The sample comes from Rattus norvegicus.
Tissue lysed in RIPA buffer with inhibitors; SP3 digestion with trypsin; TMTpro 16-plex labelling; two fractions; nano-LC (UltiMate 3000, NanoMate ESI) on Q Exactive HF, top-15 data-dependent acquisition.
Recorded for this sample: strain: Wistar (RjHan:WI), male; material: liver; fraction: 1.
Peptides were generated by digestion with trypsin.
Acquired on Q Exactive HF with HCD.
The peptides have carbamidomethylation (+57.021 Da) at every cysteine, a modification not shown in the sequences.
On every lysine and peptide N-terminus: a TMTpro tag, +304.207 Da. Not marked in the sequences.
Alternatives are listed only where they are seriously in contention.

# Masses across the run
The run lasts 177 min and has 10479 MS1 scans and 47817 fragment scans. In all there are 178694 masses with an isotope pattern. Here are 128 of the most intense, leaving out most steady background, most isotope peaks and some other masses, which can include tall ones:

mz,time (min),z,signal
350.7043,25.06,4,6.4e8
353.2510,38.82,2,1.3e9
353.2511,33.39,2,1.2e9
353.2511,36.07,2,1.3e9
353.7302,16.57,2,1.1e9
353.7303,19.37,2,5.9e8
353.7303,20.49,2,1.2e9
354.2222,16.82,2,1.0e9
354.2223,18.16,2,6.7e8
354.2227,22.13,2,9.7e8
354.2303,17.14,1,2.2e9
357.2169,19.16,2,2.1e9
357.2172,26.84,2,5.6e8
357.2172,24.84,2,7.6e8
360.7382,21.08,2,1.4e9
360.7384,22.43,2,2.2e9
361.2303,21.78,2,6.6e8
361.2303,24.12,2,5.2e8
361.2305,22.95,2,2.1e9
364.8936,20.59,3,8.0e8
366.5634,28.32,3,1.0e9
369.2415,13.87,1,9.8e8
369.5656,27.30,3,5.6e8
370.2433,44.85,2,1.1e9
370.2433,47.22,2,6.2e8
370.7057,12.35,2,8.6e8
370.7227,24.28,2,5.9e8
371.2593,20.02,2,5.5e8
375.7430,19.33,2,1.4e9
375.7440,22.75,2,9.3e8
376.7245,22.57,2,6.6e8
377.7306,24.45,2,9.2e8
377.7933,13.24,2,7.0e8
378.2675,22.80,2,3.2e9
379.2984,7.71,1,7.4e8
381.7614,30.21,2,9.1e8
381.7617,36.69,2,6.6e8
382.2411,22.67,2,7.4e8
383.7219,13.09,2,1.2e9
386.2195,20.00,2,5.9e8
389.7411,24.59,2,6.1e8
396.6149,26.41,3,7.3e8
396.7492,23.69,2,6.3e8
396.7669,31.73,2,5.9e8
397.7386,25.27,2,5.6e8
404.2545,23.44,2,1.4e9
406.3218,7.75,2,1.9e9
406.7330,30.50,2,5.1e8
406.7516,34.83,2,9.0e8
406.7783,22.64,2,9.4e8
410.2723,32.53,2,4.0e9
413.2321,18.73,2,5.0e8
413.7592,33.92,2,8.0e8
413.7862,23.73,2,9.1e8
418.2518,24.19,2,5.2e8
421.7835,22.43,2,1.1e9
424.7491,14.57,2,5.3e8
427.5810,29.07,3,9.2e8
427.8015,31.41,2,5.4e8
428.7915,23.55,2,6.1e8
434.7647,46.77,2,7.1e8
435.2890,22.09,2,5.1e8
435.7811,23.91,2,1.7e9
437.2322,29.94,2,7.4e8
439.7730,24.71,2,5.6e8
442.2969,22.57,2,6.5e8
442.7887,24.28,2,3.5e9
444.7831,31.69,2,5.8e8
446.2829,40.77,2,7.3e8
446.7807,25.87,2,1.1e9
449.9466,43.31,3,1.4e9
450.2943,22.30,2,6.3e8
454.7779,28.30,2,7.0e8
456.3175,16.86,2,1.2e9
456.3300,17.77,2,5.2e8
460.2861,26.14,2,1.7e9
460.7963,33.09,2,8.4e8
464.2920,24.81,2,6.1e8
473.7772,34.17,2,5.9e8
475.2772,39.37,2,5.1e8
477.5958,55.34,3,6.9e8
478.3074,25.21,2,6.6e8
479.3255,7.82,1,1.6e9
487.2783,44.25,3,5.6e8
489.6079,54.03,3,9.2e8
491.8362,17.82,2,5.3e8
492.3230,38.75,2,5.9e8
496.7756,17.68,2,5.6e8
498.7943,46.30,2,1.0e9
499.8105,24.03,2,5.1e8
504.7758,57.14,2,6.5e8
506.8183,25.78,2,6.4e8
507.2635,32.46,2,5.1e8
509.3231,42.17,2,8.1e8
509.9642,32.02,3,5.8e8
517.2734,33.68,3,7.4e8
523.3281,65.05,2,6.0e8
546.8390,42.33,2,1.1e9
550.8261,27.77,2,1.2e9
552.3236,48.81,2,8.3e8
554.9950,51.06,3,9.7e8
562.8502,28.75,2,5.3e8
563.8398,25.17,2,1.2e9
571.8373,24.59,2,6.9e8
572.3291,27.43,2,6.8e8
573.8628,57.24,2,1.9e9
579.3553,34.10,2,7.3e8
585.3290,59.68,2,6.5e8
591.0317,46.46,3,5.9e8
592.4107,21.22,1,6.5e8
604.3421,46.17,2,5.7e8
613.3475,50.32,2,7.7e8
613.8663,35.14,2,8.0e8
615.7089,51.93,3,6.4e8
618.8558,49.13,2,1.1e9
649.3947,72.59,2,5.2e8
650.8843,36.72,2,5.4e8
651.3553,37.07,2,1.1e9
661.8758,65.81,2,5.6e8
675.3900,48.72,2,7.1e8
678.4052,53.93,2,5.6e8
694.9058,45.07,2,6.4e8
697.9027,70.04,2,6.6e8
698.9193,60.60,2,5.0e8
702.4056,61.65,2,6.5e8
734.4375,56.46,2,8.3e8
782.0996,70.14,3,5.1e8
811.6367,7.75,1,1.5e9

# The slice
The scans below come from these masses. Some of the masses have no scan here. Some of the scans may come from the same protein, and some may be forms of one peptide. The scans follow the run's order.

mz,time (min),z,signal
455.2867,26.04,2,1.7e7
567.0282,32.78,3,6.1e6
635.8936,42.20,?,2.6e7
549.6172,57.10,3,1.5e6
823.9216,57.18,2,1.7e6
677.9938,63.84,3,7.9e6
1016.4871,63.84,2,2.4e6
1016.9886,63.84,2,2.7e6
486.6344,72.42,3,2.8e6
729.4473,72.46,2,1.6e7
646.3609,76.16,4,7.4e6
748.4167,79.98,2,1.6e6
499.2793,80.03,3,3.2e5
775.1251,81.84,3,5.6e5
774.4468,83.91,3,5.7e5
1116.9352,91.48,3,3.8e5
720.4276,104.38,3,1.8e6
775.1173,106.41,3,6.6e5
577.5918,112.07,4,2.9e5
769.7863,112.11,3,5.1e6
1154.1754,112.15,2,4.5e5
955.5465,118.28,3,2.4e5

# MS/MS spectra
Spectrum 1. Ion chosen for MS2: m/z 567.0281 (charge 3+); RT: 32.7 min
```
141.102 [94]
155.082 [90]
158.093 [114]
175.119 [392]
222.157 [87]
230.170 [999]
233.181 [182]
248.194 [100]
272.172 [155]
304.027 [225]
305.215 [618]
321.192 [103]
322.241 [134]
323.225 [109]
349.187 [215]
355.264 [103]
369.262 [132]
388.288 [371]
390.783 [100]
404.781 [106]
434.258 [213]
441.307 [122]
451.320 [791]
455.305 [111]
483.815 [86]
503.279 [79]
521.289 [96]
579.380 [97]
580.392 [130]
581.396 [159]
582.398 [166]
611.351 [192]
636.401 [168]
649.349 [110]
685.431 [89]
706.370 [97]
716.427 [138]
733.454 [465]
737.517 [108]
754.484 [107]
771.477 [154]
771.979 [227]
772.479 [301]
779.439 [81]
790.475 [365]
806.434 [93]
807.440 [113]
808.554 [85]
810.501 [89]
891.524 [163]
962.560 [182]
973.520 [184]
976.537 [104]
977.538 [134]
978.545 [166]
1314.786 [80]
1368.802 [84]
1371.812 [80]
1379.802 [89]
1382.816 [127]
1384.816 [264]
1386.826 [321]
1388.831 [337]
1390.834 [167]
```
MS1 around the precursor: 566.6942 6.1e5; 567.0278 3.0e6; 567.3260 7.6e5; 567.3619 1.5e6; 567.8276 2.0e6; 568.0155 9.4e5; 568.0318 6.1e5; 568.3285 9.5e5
Fragment matches: {"whole tag": 305.22, "b1++": 369.26, "b2++": 404.78, "y1": 451.32, "b3++": 455.31, "b4++": 483.82, "y2": 579.38, "y3": 636.40, "y4-NH3": 716.43, "y4": 733.45, "b1": 737.52, "y5": 790.48, "b2": 808.55, "y6": 891.52, "y7": 962.56}
Candidate peptides:
- KATGPGQK (near certain, 99%)
From: Large ribosomal subunit protein eL14 (Rpl14, Q63507)

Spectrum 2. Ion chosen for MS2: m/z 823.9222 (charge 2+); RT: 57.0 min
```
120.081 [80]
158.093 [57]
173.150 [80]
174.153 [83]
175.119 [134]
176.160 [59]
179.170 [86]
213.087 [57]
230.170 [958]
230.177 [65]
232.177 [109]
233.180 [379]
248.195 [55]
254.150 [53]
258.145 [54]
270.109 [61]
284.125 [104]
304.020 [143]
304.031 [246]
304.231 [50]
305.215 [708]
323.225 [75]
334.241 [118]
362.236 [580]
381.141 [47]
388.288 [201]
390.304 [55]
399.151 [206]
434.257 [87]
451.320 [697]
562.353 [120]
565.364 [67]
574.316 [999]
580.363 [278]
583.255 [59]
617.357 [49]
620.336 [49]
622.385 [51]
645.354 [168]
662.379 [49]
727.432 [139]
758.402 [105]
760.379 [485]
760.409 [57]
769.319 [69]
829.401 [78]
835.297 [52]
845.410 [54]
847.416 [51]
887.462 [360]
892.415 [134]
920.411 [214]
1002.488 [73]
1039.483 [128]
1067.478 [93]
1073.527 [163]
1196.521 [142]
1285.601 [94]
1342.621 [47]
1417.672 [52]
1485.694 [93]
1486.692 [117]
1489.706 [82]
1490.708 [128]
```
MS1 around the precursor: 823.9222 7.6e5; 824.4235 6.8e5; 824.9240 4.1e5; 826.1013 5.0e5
Fragment matches: {"imm(F)": 120.08, "internal-PD": 213.09, "internal-PDA": 284.13, "whole tag": 305.22, "a1": 334.24, "b1": 362.24, "internal-PDAD": 399.15, "y1": 451.32, "y2-H2O": 562.35, "b3": 574.32, "y2": 580.36, "a4": 617.36, "b4": 645.35, "y3": 727.43, "b5": 760.38, "y4": 887.46, "a6": 892.42, "b6": 920.41, "y5": 1002.49, "a7": 1039.48, "b7": 1067.48, "y6": 1073.53, "b8": 1196.52, "y8": 1285.60}
Candidate peptides:
- GPDADCFEK (near certain, 99%)
From: Homogentisate 1,2-dioxygenase (Hgd, A6IR88)

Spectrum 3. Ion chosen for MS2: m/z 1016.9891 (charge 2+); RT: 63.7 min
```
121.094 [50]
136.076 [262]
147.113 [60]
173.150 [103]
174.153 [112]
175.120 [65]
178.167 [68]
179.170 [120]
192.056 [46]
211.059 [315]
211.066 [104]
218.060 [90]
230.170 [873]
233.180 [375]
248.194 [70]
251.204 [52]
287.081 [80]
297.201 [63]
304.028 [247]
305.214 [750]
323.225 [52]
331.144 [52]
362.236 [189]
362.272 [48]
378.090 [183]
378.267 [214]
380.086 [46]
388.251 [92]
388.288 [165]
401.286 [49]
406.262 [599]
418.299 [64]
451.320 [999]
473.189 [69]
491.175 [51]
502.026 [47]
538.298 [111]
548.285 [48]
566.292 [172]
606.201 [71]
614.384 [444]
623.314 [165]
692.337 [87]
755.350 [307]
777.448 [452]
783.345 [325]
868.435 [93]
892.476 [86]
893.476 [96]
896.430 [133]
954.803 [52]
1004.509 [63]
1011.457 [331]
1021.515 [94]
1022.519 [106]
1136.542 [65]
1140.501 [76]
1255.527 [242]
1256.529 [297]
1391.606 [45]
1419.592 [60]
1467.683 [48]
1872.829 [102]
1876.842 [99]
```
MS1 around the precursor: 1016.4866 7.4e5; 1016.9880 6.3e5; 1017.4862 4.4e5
Fragment matches: {"imm(Y)": 136.08, "internal-CG": 218.06, "whole tag": 305.21, "internal-GCL": 331.14, "internal-CGC": 378.09, "a1": 378.27, "b1": 406.26, "y1": 451.32, "internal-LDED": 473.19, "internal-CGCL": 491.18, "a2": 538.30, "b2-H2O": 548.29, "b2": 566.29, "y2": 614.38, "b3": 623.31, "a4": 755.35, "y3": 777.45, "b4": 783.35, "a5": 868.44, "y4": 892.48, "y4 M+1": 893.48, "b5": 896.43, "b6": 1011.46, "y5": 1021.52, "y5 M+1": 1022.52, "y6": 1136.54, "b7": 1140.50, "b8": 1255.53, "b8 M+1": 1256.53}
Candidate peptides:
- TCGCLDEDYYK picked at isotope +1 (near certain, 99%)
From: Homogentisate 1,2-dioxygenase (Hgd, A6IR88)

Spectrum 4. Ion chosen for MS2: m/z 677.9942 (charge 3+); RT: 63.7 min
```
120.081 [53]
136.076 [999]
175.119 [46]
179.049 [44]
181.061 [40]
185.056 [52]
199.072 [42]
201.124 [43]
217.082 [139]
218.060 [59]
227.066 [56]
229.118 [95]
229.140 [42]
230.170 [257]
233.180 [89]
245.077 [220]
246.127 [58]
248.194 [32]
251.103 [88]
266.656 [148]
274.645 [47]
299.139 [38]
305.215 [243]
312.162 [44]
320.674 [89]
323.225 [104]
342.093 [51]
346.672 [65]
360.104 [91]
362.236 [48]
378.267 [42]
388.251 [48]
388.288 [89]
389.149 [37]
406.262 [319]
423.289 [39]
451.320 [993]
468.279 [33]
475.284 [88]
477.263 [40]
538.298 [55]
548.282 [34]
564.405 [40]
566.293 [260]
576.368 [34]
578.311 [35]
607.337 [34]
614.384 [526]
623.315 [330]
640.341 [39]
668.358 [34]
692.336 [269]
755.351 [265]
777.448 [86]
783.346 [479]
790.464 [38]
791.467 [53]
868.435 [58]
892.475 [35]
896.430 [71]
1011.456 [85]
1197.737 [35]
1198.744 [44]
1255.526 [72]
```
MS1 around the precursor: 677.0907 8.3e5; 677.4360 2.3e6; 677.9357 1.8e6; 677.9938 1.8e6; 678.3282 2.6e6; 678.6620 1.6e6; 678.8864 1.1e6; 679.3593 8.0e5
Fragment matches: {"imm(Y)": 136.08, "internal-LD-CO": 201.12, "internal-DE-CO": 217.08, "internal-CG": 218.06, "internal-DE-H2O": 227.07, "internal-LD": 229.12, "internal-DE": 245.08, "whole tag": 305.22, "internal-DED-H2O": 342.09, "internal-DED": 360.10, "a1": 378.27, "internal-CLD": 389.15, "b1": 406.26, "y1": 451.32, "a2": 538.30, "b2-H2O": 548.28, "b2": 566.29, "y2": 614.38, "b3": 623.32, "a4": 755.35, "y3": 777.45, "b4": 783.35, "a5": 868.44, "y4": 892.48, "b5": 896.43, "b6": 1011.46, "b8": 1255.53}
Candidate peptides:
- TCGCLDEDYYK (near certain, 99%)
From: Homogentisate 1,2-dioxygenase (Hgd, A6IR88)

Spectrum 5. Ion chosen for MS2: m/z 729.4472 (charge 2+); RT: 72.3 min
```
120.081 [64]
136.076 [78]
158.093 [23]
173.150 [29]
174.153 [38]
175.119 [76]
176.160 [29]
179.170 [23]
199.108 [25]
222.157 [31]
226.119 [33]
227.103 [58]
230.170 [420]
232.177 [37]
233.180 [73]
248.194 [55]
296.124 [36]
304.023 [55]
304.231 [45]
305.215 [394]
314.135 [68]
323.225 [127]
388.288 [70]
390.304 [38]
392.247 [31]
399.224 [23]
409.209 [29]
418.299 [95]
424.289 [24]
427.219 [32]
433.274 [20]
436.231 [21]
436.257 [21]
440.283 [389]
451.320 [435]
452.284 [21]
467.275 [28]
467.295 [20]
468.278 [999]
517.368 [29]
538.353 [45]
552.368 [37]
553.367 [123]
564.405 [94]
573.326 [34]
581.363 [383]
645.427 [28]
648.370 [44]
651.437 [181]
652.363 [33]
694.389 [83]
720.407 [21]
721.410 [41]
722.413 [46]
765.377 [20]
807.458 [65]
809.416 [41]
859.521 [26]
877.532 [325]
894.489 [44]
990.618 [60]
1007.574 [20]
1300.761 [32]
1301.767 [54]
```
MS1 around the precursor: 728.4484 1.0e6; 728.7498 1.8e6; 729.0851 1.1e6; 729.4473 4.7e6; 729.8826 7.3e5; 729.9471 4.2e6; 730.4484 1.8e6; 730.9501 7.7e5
Fragment matches: {"imm(Y)": 136.08, "internal-PE-CO": 199.11, "internal-PE": 227.10, "internal-PES-H2O": 296.12, "whole tag": 305.22, "internal-PES": 314.14, "internal-LPES": 427.22, "a1": 440.28, "y1": 451.32, "b1": 468.28, "a2": 553.37, "y2": 564.41, "b2": 581.36, "y3": 651.44, "b4": 807.46, "y5-H2O": 859.52, "y5": 877.53, "b5": 894.49, "y6": 990.62, "b6": 1007.57}
Candidate peptides:
- YLPESLK (very likely, 95%)
From: Glycine N-acyltransferase (Glyat, Q5PQT3)

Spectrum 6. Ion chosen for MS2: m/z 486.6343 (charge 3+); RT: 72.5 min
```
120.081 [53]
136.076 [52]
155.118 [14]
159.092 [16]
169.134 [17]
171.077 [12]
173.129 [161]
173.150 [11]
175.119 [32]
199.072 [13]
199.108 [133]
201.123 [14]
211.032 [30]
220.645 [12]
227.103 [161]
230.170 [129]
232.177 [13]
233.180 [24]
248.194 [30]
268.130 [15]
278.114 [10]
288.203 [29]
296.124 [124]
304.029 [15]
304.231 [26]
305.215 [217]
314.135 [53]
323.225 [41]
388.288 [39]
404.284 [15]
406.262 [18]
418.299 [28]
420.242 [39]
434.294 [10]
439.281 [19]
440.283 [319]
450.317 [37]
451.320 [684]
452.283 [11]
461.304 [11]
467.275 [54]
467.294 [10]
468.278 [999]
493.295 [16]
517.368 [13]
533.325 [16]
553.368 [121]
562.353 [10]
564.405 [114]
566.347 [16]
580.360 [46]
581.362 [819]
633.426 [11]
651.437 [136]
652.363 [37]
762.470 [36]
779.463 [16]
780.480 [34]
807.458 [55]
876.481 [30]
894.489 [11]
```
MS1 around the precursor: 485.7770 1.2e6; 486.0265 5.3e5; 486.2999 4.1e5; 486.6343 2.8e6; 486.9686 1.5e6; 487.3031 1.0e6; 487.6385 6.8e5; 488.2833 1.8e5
The same neutral mass as scan 5, at another charge and at about the same time. The peaks in common include that scan's b1, b2, b4, b5, y1, y2 and y3.
Fragment matches: {"imm(Y)": 136.08, "internal-SL-CO": 173.13, "internal-PE-CO": 199.11, "internal-SL": 201.12, "internal-PE": 227.10, "internal-PES-H2O": 296.12, "whole tag": 305.22, "internal-PES": 314.14, "y1-NH3": 434.29, "a1": 440.28, "y1": 451.32, "b1": 468.28, "a2": 553.37, "y2": 564.41, "b2": 581.36, "y3-H2O": 633.43, "y3": 651.44, "y4-H2O": 762.47, "a4": 779.46, "y4": 780.48, "b4": 807.46, "b5-H2O": 876.48, "b5": 894.49}
Candidate peptides:
- YLPESLK (near certain, 99%)
From: Glycine N-acyltransferase (Glyat, Q5PQT3)

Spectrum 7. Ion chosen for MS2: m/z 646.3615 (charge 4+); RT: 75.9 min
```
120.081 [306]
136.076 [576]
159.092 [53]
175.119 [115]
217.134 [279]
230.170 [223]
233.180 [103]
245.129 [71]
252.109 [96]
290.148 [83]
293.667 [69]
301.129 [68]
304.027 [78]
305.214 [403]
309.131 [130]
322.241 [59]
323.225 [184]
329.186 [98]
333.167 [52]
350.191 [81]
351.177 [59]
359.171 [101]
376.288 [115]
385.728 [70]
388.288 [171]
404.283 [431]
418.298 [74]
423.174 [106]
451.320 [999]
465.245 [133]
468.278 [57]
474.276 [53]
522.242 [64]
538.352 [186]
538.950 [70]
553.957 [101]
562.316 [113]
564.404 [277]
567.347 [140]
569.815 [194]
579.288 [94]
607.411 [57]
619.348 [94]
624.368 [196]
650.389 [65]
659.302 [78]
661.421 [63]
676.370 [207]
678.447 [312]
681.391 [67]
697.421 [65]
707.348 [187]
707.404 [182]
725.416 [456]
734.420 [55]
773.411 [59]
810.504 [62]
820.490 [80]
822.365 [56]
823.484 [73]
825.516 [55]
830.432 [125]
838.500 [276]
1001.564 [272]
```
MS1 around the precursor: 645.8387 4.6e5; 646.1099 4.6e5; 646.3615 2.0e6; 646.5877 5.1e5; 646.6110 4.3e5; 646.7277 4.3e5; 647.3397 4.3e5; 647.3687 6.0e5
Fragment matches: {"imm(F)": 120.08, "imm(Y)": 136.08, "internal-PF-CO": 217.13, "internal-PF": 245.13, "internal-NH": 252.11, "internal-YH": 301.13, "whole tag": 305.21, "internal-NHG": 309.13, "internal-HVN": 351.18, "internal-NPF": 359.17, "a1": 376.29, "b1": 404.28, "internal-NHGN": 423.17, "y1": 451.32, "b12+++": 553.96, "y2": 564.40, "b2": 567.35, "b7++": 569.82, "b8++": 619.35, "b3": 624.37, "y3-NH3": 661.42, "b9++": 676.37, "y3": 678.45, "a4": 697.42, "b4-H2O": 707.40, "b4": 725.42, "b11++": 773.41, "a5": 810.50, "b5-H2O": 820.49, "y4": 825.52, "b12++": 830.43, "b5": 838.50, "b6": 1001.56}
Candidate peptides:
- VYGTIYHVNHGNPFNLK picked at isotope +1 (near certain, 99%)
From: Glycine N-acyltransferase (Glyat, Q5PQT3)

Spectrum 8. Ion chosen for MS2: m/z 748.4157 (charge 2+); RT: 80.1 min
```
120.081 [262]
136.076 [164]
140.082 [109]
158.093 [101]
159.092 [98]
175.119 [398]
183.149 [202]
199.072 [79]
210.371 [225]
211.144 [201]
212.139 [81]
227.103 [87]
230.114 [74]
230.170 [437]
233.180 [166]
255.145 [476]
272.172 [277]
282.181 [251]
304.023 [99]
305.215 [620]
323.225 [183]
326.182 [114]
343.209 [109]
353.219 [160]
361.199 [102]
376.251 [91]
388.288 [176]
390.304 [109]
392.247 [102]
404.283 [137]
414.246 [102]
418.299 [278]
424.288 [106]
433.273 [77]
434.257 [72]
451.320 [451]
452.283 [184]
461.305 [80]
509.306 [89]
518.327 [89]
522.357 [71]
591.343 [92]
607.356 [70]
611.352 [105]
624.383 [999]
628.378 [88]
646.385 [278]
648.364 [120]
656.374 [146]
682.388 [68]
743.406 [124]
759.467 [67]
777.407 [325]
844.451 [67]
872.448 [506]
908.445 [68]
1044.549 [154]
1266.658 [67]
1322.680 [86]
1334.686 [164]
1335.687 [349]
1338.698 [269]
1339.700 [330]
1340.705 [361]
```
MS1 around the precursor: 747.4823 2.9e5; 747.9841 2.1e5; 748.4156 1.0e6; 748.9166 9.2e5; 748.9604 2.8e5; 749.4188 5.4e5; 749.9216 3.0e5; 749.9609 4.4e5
Fragment matches: {"imm(F)": 120.08, "y1-NH3": 158.09, "y1": 175.12, "y2-NH3": 255.15, "y2": 272.17, "internal-PLA": 282.18, "whole tag": 305.22, "y3-NH3": 326.18, "y3": 343.21, "internal-PLAA": 353.22, "y4": 414.25, "a1": 424.29, "b1": 452.28, "b2": 509.31, "y6-NH3": 607.36, "y6": 624.38, "a3": 628.38, "b3": 656.37, "b4": 743.41, "a5": 844.45, "b5": 872.45, "y10": 1044.55}
Candidate peptides:
- FGFSEPLAAPR (near certain, 99%)
From: Ubiquitin-like modifier-activating enzyme 1 (Uba1, Q5U300)

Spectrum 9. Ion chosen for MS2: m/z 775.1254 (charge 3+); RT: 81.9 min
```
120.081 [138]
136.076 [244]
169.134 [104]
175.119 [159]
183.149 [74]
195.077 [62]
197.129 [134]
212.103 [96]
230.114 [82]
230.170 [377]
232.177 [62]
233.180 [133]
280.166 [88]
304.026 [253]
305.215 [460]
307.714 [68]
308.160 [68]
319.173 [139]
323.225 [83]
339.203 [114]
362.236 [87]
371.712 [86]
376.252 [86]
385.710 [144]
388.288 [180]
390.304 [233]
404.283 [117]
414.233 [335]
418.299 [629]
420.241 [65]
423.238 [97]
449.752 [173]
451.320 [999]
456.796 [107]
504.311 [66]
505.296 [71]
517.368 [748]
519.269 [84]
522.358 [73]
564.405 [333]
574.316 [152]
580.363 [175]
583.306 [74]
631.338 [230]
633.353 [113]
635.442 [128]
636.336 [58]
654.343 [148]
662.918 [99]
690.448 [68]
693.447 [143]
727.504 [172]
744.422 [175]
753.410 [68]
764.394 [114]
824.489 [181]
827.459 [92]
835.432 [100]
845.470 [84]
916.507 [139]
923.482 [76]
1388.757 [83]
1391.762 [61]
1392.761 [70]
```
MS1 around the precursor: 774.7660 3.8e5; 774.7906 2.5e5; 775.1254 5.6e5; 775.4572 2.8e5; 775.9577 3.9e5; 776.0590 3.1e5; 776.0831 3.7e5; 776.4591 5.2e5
Fragment matches: {"whole tag": 305.22, "internal-PLQ": 339.20, "a1": 390.30, "b1": 418.30, "y1": 451.32, "b2": 517.37, "y2": 580.36, "y3": 693.45, "b4": 727.50, "y4": 824.49}
Candidate peptides:
- IVPLQGAQM[+15.9949]LQMLEK (very likely, 85%)
From: Glycine N-acyltransferase (Glyat, Q5PQT3)

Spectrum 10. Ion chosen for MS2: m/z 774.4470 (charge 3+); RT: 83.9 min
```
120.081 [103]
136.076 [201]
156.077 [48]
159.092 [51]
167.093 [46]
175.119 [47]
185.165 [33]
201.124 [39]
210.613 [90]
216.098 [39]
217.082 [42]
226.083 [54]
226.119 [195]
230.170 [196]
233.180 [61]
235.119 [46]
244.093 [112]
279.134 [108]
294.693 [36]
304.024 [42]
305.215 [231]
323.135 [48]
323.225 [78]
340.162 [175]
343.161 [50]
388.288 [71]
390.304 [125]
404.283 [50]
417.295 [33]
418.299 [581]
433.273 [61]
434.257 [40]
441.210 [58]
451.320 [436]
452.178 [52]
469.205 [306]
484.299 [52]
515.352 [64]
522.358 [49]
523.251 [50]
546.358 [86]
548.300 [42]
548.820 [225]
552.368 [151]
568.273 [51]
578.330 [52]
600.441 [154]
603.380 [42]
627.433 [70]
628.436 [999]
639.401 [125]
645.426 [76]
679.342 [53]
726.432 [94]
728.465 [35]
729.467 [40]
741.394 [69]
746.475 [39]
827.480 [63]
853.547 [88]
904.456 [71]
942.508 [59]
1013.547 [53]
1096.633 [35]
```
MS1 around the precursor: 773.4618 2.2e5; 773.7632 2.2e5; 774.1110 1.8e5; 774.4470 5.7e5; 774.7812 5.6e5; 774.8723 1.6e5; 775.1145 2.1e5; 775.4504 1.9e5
Fragment matches: {"internal-NE-CO": 216.10, "internal-DT": 217.08, "internal-NE-H2O": 226.08, "internal-PQ": 226.12, "internal-NE": 244.09, "whole tag": 305.22, "internal-PQN": 340.16, "internal-NEV": 343.16, "a1": 390.30, "b1": 418.30, "y1": 451.32, "internal-PQNE": 469.21, "b2": 515.35, "y2": 552.37, "internal-PQNEV": 568.27, "a3": 600.44, "b3": 628.44, "y3": 639.40, "internal-PLPQNE": 679.34, "y4": 726.43, "y5": 827.48, "b5": 853.55, "y6": 942.51, "y7": 1013.55, "b7": 1096.63}
Candidate peptides:
- LPLPQNEVIADTSSTK (near certain, 99%)
From: Echinoderm microtubule-associated protein-like 4 (Eml4, A0A0G2K2Z0)

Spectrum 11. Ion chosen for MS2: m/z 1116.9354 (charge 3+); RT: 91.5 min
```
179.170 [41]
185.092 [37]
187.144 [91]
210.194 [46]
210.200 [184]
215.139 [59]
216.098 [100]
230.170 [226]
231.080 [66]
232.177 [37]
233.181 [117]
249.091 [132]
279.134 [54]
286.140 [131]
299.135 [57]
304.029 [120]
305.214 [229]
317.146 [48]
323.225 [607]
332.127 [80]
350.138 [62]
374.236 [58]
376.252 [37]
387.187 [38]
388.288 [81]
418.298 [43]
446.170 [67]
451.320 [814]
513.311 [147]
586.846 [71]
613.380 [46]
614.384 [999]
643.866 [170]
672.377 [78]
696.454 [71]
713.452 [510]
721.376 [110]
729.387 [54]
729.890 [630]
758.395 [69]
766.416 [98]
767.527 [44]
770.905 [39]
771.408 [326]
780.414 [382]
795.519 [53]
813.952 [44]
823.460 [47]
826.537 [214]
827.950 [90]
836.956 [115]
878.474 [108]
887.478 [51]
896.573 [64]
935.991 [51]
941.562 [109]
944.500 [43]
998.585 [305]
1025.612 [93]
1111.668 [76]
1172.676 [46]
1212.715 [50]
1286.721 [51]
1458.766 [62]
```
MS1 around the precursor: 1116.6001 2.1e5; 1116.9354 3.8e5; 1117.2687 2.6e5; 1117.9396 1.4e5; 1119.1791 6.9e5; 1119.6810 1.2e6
Fragment matches: no ion series assigned
Candidate peptides: unassigned

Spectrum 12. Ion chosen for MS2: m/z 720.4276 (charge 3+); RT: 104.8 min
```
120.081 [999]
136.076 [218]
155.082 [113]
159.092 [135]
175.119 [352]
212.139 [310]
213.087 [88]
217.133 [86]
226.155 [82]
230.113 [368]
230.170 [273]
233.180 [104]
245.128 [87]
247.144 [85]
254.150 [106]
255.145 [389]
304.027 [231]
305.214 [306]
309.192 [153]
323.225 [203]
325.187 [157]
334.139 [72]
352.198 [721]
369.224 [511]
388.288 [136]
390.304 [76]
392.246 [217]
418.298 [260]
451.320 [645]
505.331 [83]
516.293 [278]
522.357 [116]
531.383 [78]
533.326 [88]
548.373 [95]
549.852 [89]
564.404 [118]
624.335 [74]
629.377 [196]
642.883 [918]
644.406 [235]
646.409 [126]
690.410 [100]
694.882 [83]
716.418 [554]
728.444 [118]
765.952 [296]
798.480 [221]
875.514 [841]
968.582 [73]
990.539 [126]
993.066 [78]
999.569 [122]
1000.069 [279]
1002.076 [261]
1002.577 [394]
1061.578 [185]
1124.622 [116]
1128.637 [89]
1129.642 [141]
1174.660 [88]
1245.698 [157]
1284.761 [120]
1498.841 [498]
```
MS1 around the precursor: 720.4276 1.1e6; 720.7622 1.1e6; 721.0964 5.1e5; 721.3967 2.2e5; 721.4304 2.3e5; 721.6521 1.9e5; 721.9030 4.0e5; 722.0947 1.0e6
Fragment matches: {"imm(F)": 120.08, "internal-PG": 155.08, "y1": 175.12, "internal-FP-CO": 217.13, "internal-FP": 245.13, "internal-FV": 247.14, "internal-PGV": 254.15, "y2-NH3": 255.15, "whole tag": 305.21, "internal-PGVA": 325.19, "internal-ADF": 334.14, "y3-NH3": 352.20, "y3": 369.22, "b1": 392.25, "b2": 505.33, "y4": 516.29, "b8++": 549.85, "y5": 629.38, "b10++": 642.88, "b3-NH3": 644.41, "b11++": 716.42, "y6": 728.44, "b12++": 765.95, "b5-NH3": 798.48, "y7": 875.51, "b7-NH3": 968.58, "y8": 990.54, "y9": 1061.58, "y10": 1174.66, "y11": 1245.70, "b10": 1284.76, "y14": 1498.84}
Candidate peptides:
- SLRPGVAIADFVIFPPR (near certain, 99%)
From: Homogentisate 1,2-dioxygenase (Hgd, A6IR88)

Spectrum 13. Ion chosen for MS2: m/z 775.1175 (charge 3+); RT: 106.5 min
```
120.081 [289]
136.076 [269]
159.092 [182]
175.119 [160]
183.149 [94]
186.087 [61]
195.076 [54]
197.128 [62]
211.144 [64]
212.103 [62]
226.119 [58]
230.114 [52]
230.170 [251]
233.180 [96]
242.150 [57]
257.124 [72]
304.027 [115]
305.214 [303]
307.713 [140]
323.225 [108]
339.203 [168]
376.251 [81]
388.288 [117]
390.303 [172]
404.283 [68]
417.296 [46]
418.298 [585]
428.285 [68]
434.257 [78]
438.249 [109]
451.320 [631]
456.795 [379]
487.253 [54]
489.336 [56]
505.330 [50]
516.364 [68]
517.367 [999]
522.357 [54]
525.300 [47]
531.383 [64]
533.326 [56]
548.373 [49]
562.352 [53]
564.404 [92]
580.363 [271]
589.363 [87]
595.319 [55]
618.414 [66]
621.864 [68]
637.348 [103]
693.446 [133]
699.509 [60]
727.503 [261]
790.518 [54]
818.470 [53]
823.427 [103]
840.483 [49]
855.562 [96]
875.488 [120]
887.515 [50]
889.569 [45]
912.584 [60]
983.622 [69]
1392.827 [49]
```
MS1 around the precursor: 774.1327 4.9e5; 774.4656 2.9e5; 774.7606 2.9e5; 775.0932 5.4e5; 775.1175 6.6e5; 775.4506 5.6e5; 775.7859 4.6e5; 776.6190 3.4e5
The same precursor as scan 9, but 25 min later. A modification may sit on another residue here, which would move the fragments between the two sites. The peaks in common include scan 9's b1, b2, b4, y1, y2 and y3.
Fragment matches: {"internal-QGA": 257.12, "whole tag": 305.21, "internal-PLQ": 339.20, "a1": 390.30, "b1": 418.30, "y1": 451.32, "b2": 517.37, "y2-H2O": 562.35, "y2": 580.36, "internal-PLQGAQ": 595.32, "y3": 693.45, "a4": 699.51, "b4": 727.50, "y4": 840.48, "b5": 855.56, "b6": 912.58, "b7": 983.62}
Candidate peptides:
- IVPLQGAQMLQM[+15.9949]LEK (near certain, 98%)
From: Glycine N-acyltransferase (Glyat, Q5PQT3)

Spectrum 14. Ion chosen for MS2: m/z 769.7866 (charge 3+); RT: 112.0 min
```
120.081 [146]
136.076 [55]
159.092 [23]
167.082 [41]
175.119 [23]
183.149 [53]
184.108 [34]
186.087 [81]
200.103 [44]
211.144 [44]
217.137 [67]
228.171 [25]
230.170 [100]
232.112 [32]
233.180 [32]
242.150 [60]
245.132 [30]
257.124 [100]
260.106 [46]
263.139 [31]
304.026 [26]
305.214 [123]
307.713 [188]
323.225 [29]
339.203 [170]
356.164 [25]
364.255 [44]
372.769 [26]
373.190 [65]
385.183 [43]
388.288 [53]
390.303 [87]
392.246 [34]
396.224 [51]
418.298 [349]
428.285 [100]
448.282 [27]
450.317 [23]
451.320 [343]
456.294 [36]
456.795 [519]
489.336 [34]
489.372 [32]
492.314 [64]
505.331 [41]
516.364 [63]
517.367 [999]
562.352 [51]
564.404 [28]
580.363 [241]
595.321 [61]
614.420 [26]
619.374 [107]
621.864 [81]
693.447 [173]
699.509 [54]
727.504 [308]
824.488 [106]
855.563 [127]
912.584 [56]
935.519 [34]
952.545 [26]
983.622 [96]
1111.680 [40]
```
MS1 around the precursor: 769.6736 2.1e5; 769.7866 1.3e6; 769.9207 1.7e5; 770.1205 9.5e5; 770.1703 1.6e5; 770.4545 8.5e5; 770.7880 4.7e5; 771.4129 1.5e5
Compared with scan 13, this peptide measures about 15.99 Da lighter. Shared peaks include scan 13's b2, b4, b5, b6, b7, y1, y2 and y3. Shifted by that mass: that scan's y4 to 824.49.
Fragment matches: {"internal-PL-CO": 183.15, "internal-QG": 186.09, "internal-AQ": 200.10, "internal-PL": 211.14, "internal-ML-CO": 217.14, "internal-QM-CO": 232.11, "internal-LQ": 242.15, "internal-ML": 245.13, "internal-QGA": 257.12, "internal-QM": 260.11, "whole tag": 305.21, "internal-PLQ": 339.20, "internal-QML": 373.19, "internal-QGAQ": 385.18, "a1": 390.30, "internal-PLQG": 396.22, "b1": 418.30, "y1": 451.32, "a2": 489.37, "b2": 517.37, "y2-H2O": 562.35, "y2": 580.36, "internal-PLQGAQ": 595.32, "b3": 614.42, "y3": 693.45, "a4": 699.51, "b4": 727.50, "y4": 824.49, "b5": 855.56, "b6": 912.58, "y5-NH3": 935.52, "y5": 952.55, "b7": 983.62, "b8": 1111.68}
Candidate peptides:
- IVPLQGAQMLQMLEK (near certain, 99%)
From: Glycine N-acyltransferase (Glyat, Q5PQT3)

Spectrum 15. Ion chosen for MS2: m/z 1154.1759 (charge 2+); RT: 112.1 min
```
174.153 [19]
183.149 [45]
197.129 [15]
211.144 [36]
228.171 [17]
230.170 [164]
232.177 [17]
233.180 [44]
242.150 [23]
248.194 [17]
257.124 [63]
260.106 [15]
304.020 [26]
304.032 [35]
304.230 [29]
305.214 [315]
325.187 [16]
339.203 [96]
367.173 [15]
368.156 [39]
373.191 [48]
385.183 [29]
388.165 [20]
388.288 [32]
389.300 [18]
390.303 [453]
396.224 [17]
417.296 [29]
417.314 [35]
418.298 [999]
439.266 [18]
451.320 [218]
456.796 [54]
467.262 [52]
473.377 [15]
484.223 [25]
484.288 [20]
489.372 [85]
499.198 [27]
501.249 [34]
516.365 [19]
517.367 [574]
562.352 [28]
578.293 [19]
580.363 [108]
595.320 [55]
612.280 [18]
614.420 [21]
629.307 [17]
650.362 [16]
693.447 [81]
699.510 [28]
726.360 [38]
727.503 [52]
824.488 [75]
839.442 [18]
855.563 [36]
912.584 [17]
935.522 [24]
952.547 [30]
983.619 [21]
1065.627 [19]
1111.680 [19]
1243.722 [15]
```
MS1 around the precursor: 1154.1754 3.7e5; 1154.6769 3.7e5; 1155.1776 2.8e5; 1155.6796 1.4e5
The same neutral mass as scan 14, at another charge and at about the same time. The peaks in common include that scan's b6, b7, b8, y1, y2, y3, y4 and y5.
Fragment matches: {"internal-PL-CO": 183.15, "internal-VP": 197.13, "internal-PL": 211.14, "internal-LQ": 242.15, "internal-QGA": 257.12, "internal-QM": 260.11, "whole tag": 305.21, "internal-PLQ": 339.20, "internal-QML": 373.19, "internal-QGAQ": 385.18, "internal-GAQM": 388.17, "a1": 390.30, "internal-PLQG": 396.22, "b1": 418.30, "y1": 451.32, "internal-PLQGA": 467.26, "a2": 489.37, "internal-QMLQ": 501.25, "b2": 517.37, "y2-H2O": 562.35, "y2": 580.36, "internal-PLQGAQ": 595.32, "b3": 614.42, "y3": 693.45, "a4": 699.51, "b4": 727.50, "y4": 824.49, "b5": 855.56, "b6": 912.58, "y5-NH3": 935.52, "y5": 952.55, "b7": 983.62, "y6": 1065.63, "b8": 1111.68}
Candidate peptides:
- IVPLQGAQMLQMLEK (near certain, 99%)
From: Glycine N-acyltransferase (Glyat, Q5PQT3)

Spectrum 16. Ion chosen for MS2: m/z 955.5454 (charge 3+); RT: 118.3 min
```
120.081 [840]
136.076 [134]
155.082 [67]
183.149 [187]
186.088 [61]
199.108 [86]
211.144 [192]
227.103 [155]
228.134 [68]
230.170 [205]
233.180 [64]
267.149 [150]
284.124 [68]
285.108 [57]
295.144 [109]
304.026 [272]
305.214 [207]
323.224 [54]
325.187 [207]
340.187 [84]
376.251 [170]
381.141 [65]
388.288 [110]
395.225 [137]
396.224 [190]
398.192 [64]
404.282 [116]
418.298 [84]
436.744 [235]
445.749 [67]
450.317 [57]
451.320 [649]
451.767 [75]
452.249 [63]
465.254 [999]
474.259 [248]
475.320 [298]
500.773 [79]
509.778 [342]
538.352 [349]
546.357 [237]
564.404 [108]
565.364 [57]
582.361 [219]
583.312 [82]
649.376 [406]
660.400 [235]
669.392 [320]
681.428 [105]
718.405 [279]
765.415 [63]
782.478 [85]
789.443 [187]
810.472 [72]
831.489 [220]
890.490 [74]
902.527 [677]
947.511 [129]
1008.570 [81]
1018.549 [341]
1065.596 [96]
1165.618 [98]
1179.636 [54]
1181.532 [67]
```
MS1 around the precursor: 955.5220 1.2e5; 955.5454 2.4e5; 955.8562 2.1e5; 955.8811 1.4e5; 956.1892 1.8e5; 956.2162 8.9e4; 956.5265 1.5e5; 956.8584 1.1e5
Fragment matches: {"imm(F)": 120.08, "internal-IGG": 228.13, "whole tag": 305.21, "internal-PIN": 325.19, "internal-APIN": 396.22, "b1": 404.28, "y1": 451.32, "b2": 475.32, "b3": 546.36, "y2": 582.36, "y3": 681.43, "b5": 718.41, "y4": 810.47, "b6": 831.49, "b7": 902.53, "y17-H2O++": 1008.57, "y18-NH3++": 1065.60}
Candidate peptides:
- VAAGDLAPINAFIGGLAAQEVMK (very likely, 90%)
From: Ubiquitin-like modifier-activating enzyme 1 (Uba1, Q5U300)

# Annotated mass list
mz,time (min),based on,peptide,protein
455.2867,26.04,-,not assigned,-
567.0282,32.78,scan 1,KATGPGQK,Rpl14
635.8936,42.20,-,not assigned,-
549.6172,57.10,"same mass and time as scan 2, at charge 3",GPDADCFEK,Hgd
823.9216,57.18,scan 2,GPDADCFEK,Hgd
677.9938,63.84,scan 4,TCGCLDEDYYK,Hgd
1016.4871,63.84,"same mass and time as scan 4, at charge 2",TCGCLDEDYYK,Hgd
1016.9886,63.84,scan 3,TCGCLDEDYYK picked at isotope +1,Hgd
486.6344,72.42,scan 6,YLPESLK,Glyat
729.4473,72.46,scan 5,YLPESLK,Glyat
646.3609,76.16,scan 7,VYGTIYHVNHGNPFNLK picked at isotope +1,Glyat
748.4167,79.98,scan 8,FGFSEPLAAPR,Uba1
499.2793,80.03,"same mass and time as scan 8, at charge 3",FGFSEPLAAPR,Uba1
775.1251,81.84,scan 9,IVPLQGAQM[+15.9949]LQMLEK,Glyat
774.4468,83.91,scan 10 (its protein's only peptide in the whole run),LPLPQNEVIADTSSTK,Eml4 (rests on one peptide)
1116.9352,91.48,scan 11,not assigned,-
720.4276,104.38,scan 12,SLRPGVAIADFVIFPPR,Hgd
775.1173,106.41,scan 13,IVPLQGAQMLQM[+15.9949]LEK,Glyat
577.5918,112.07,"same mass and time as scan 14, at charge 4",IVPLQGAQMLQMLEK,Glyat
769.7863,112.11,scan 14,IVPLQGAQMLQMLEK,Glyat
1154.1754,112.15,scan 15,IVPLQGAQMLQMLEK,Glyat
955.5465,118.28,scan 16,VAAGDLAPINAFIGGLAAQEVMK,Uba1

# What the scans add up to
- Scans 2, 3, 4 and 12: 3 peptides of Homogentisate 1,2-dioxygenase (Hgd, A6IR88). These scans cover residues 305-321, 372-380 and 415-425 of its 445 residues.
- Scans 5, 6, 7, 9, 13, 14 and 15: 3 peptides of Glycine N-acyltransferase (Glyat, Q5PQT3). These scans cover residues 2-16 and 21-44 of its 296 residues.
- Scans 8 and 16: 2 peptides of Ubiquitin-like modifier-activating enzyme 1 (Uba1, Q5U300). These scans cover residues 389-411 and 934-944 of its 1058 residues.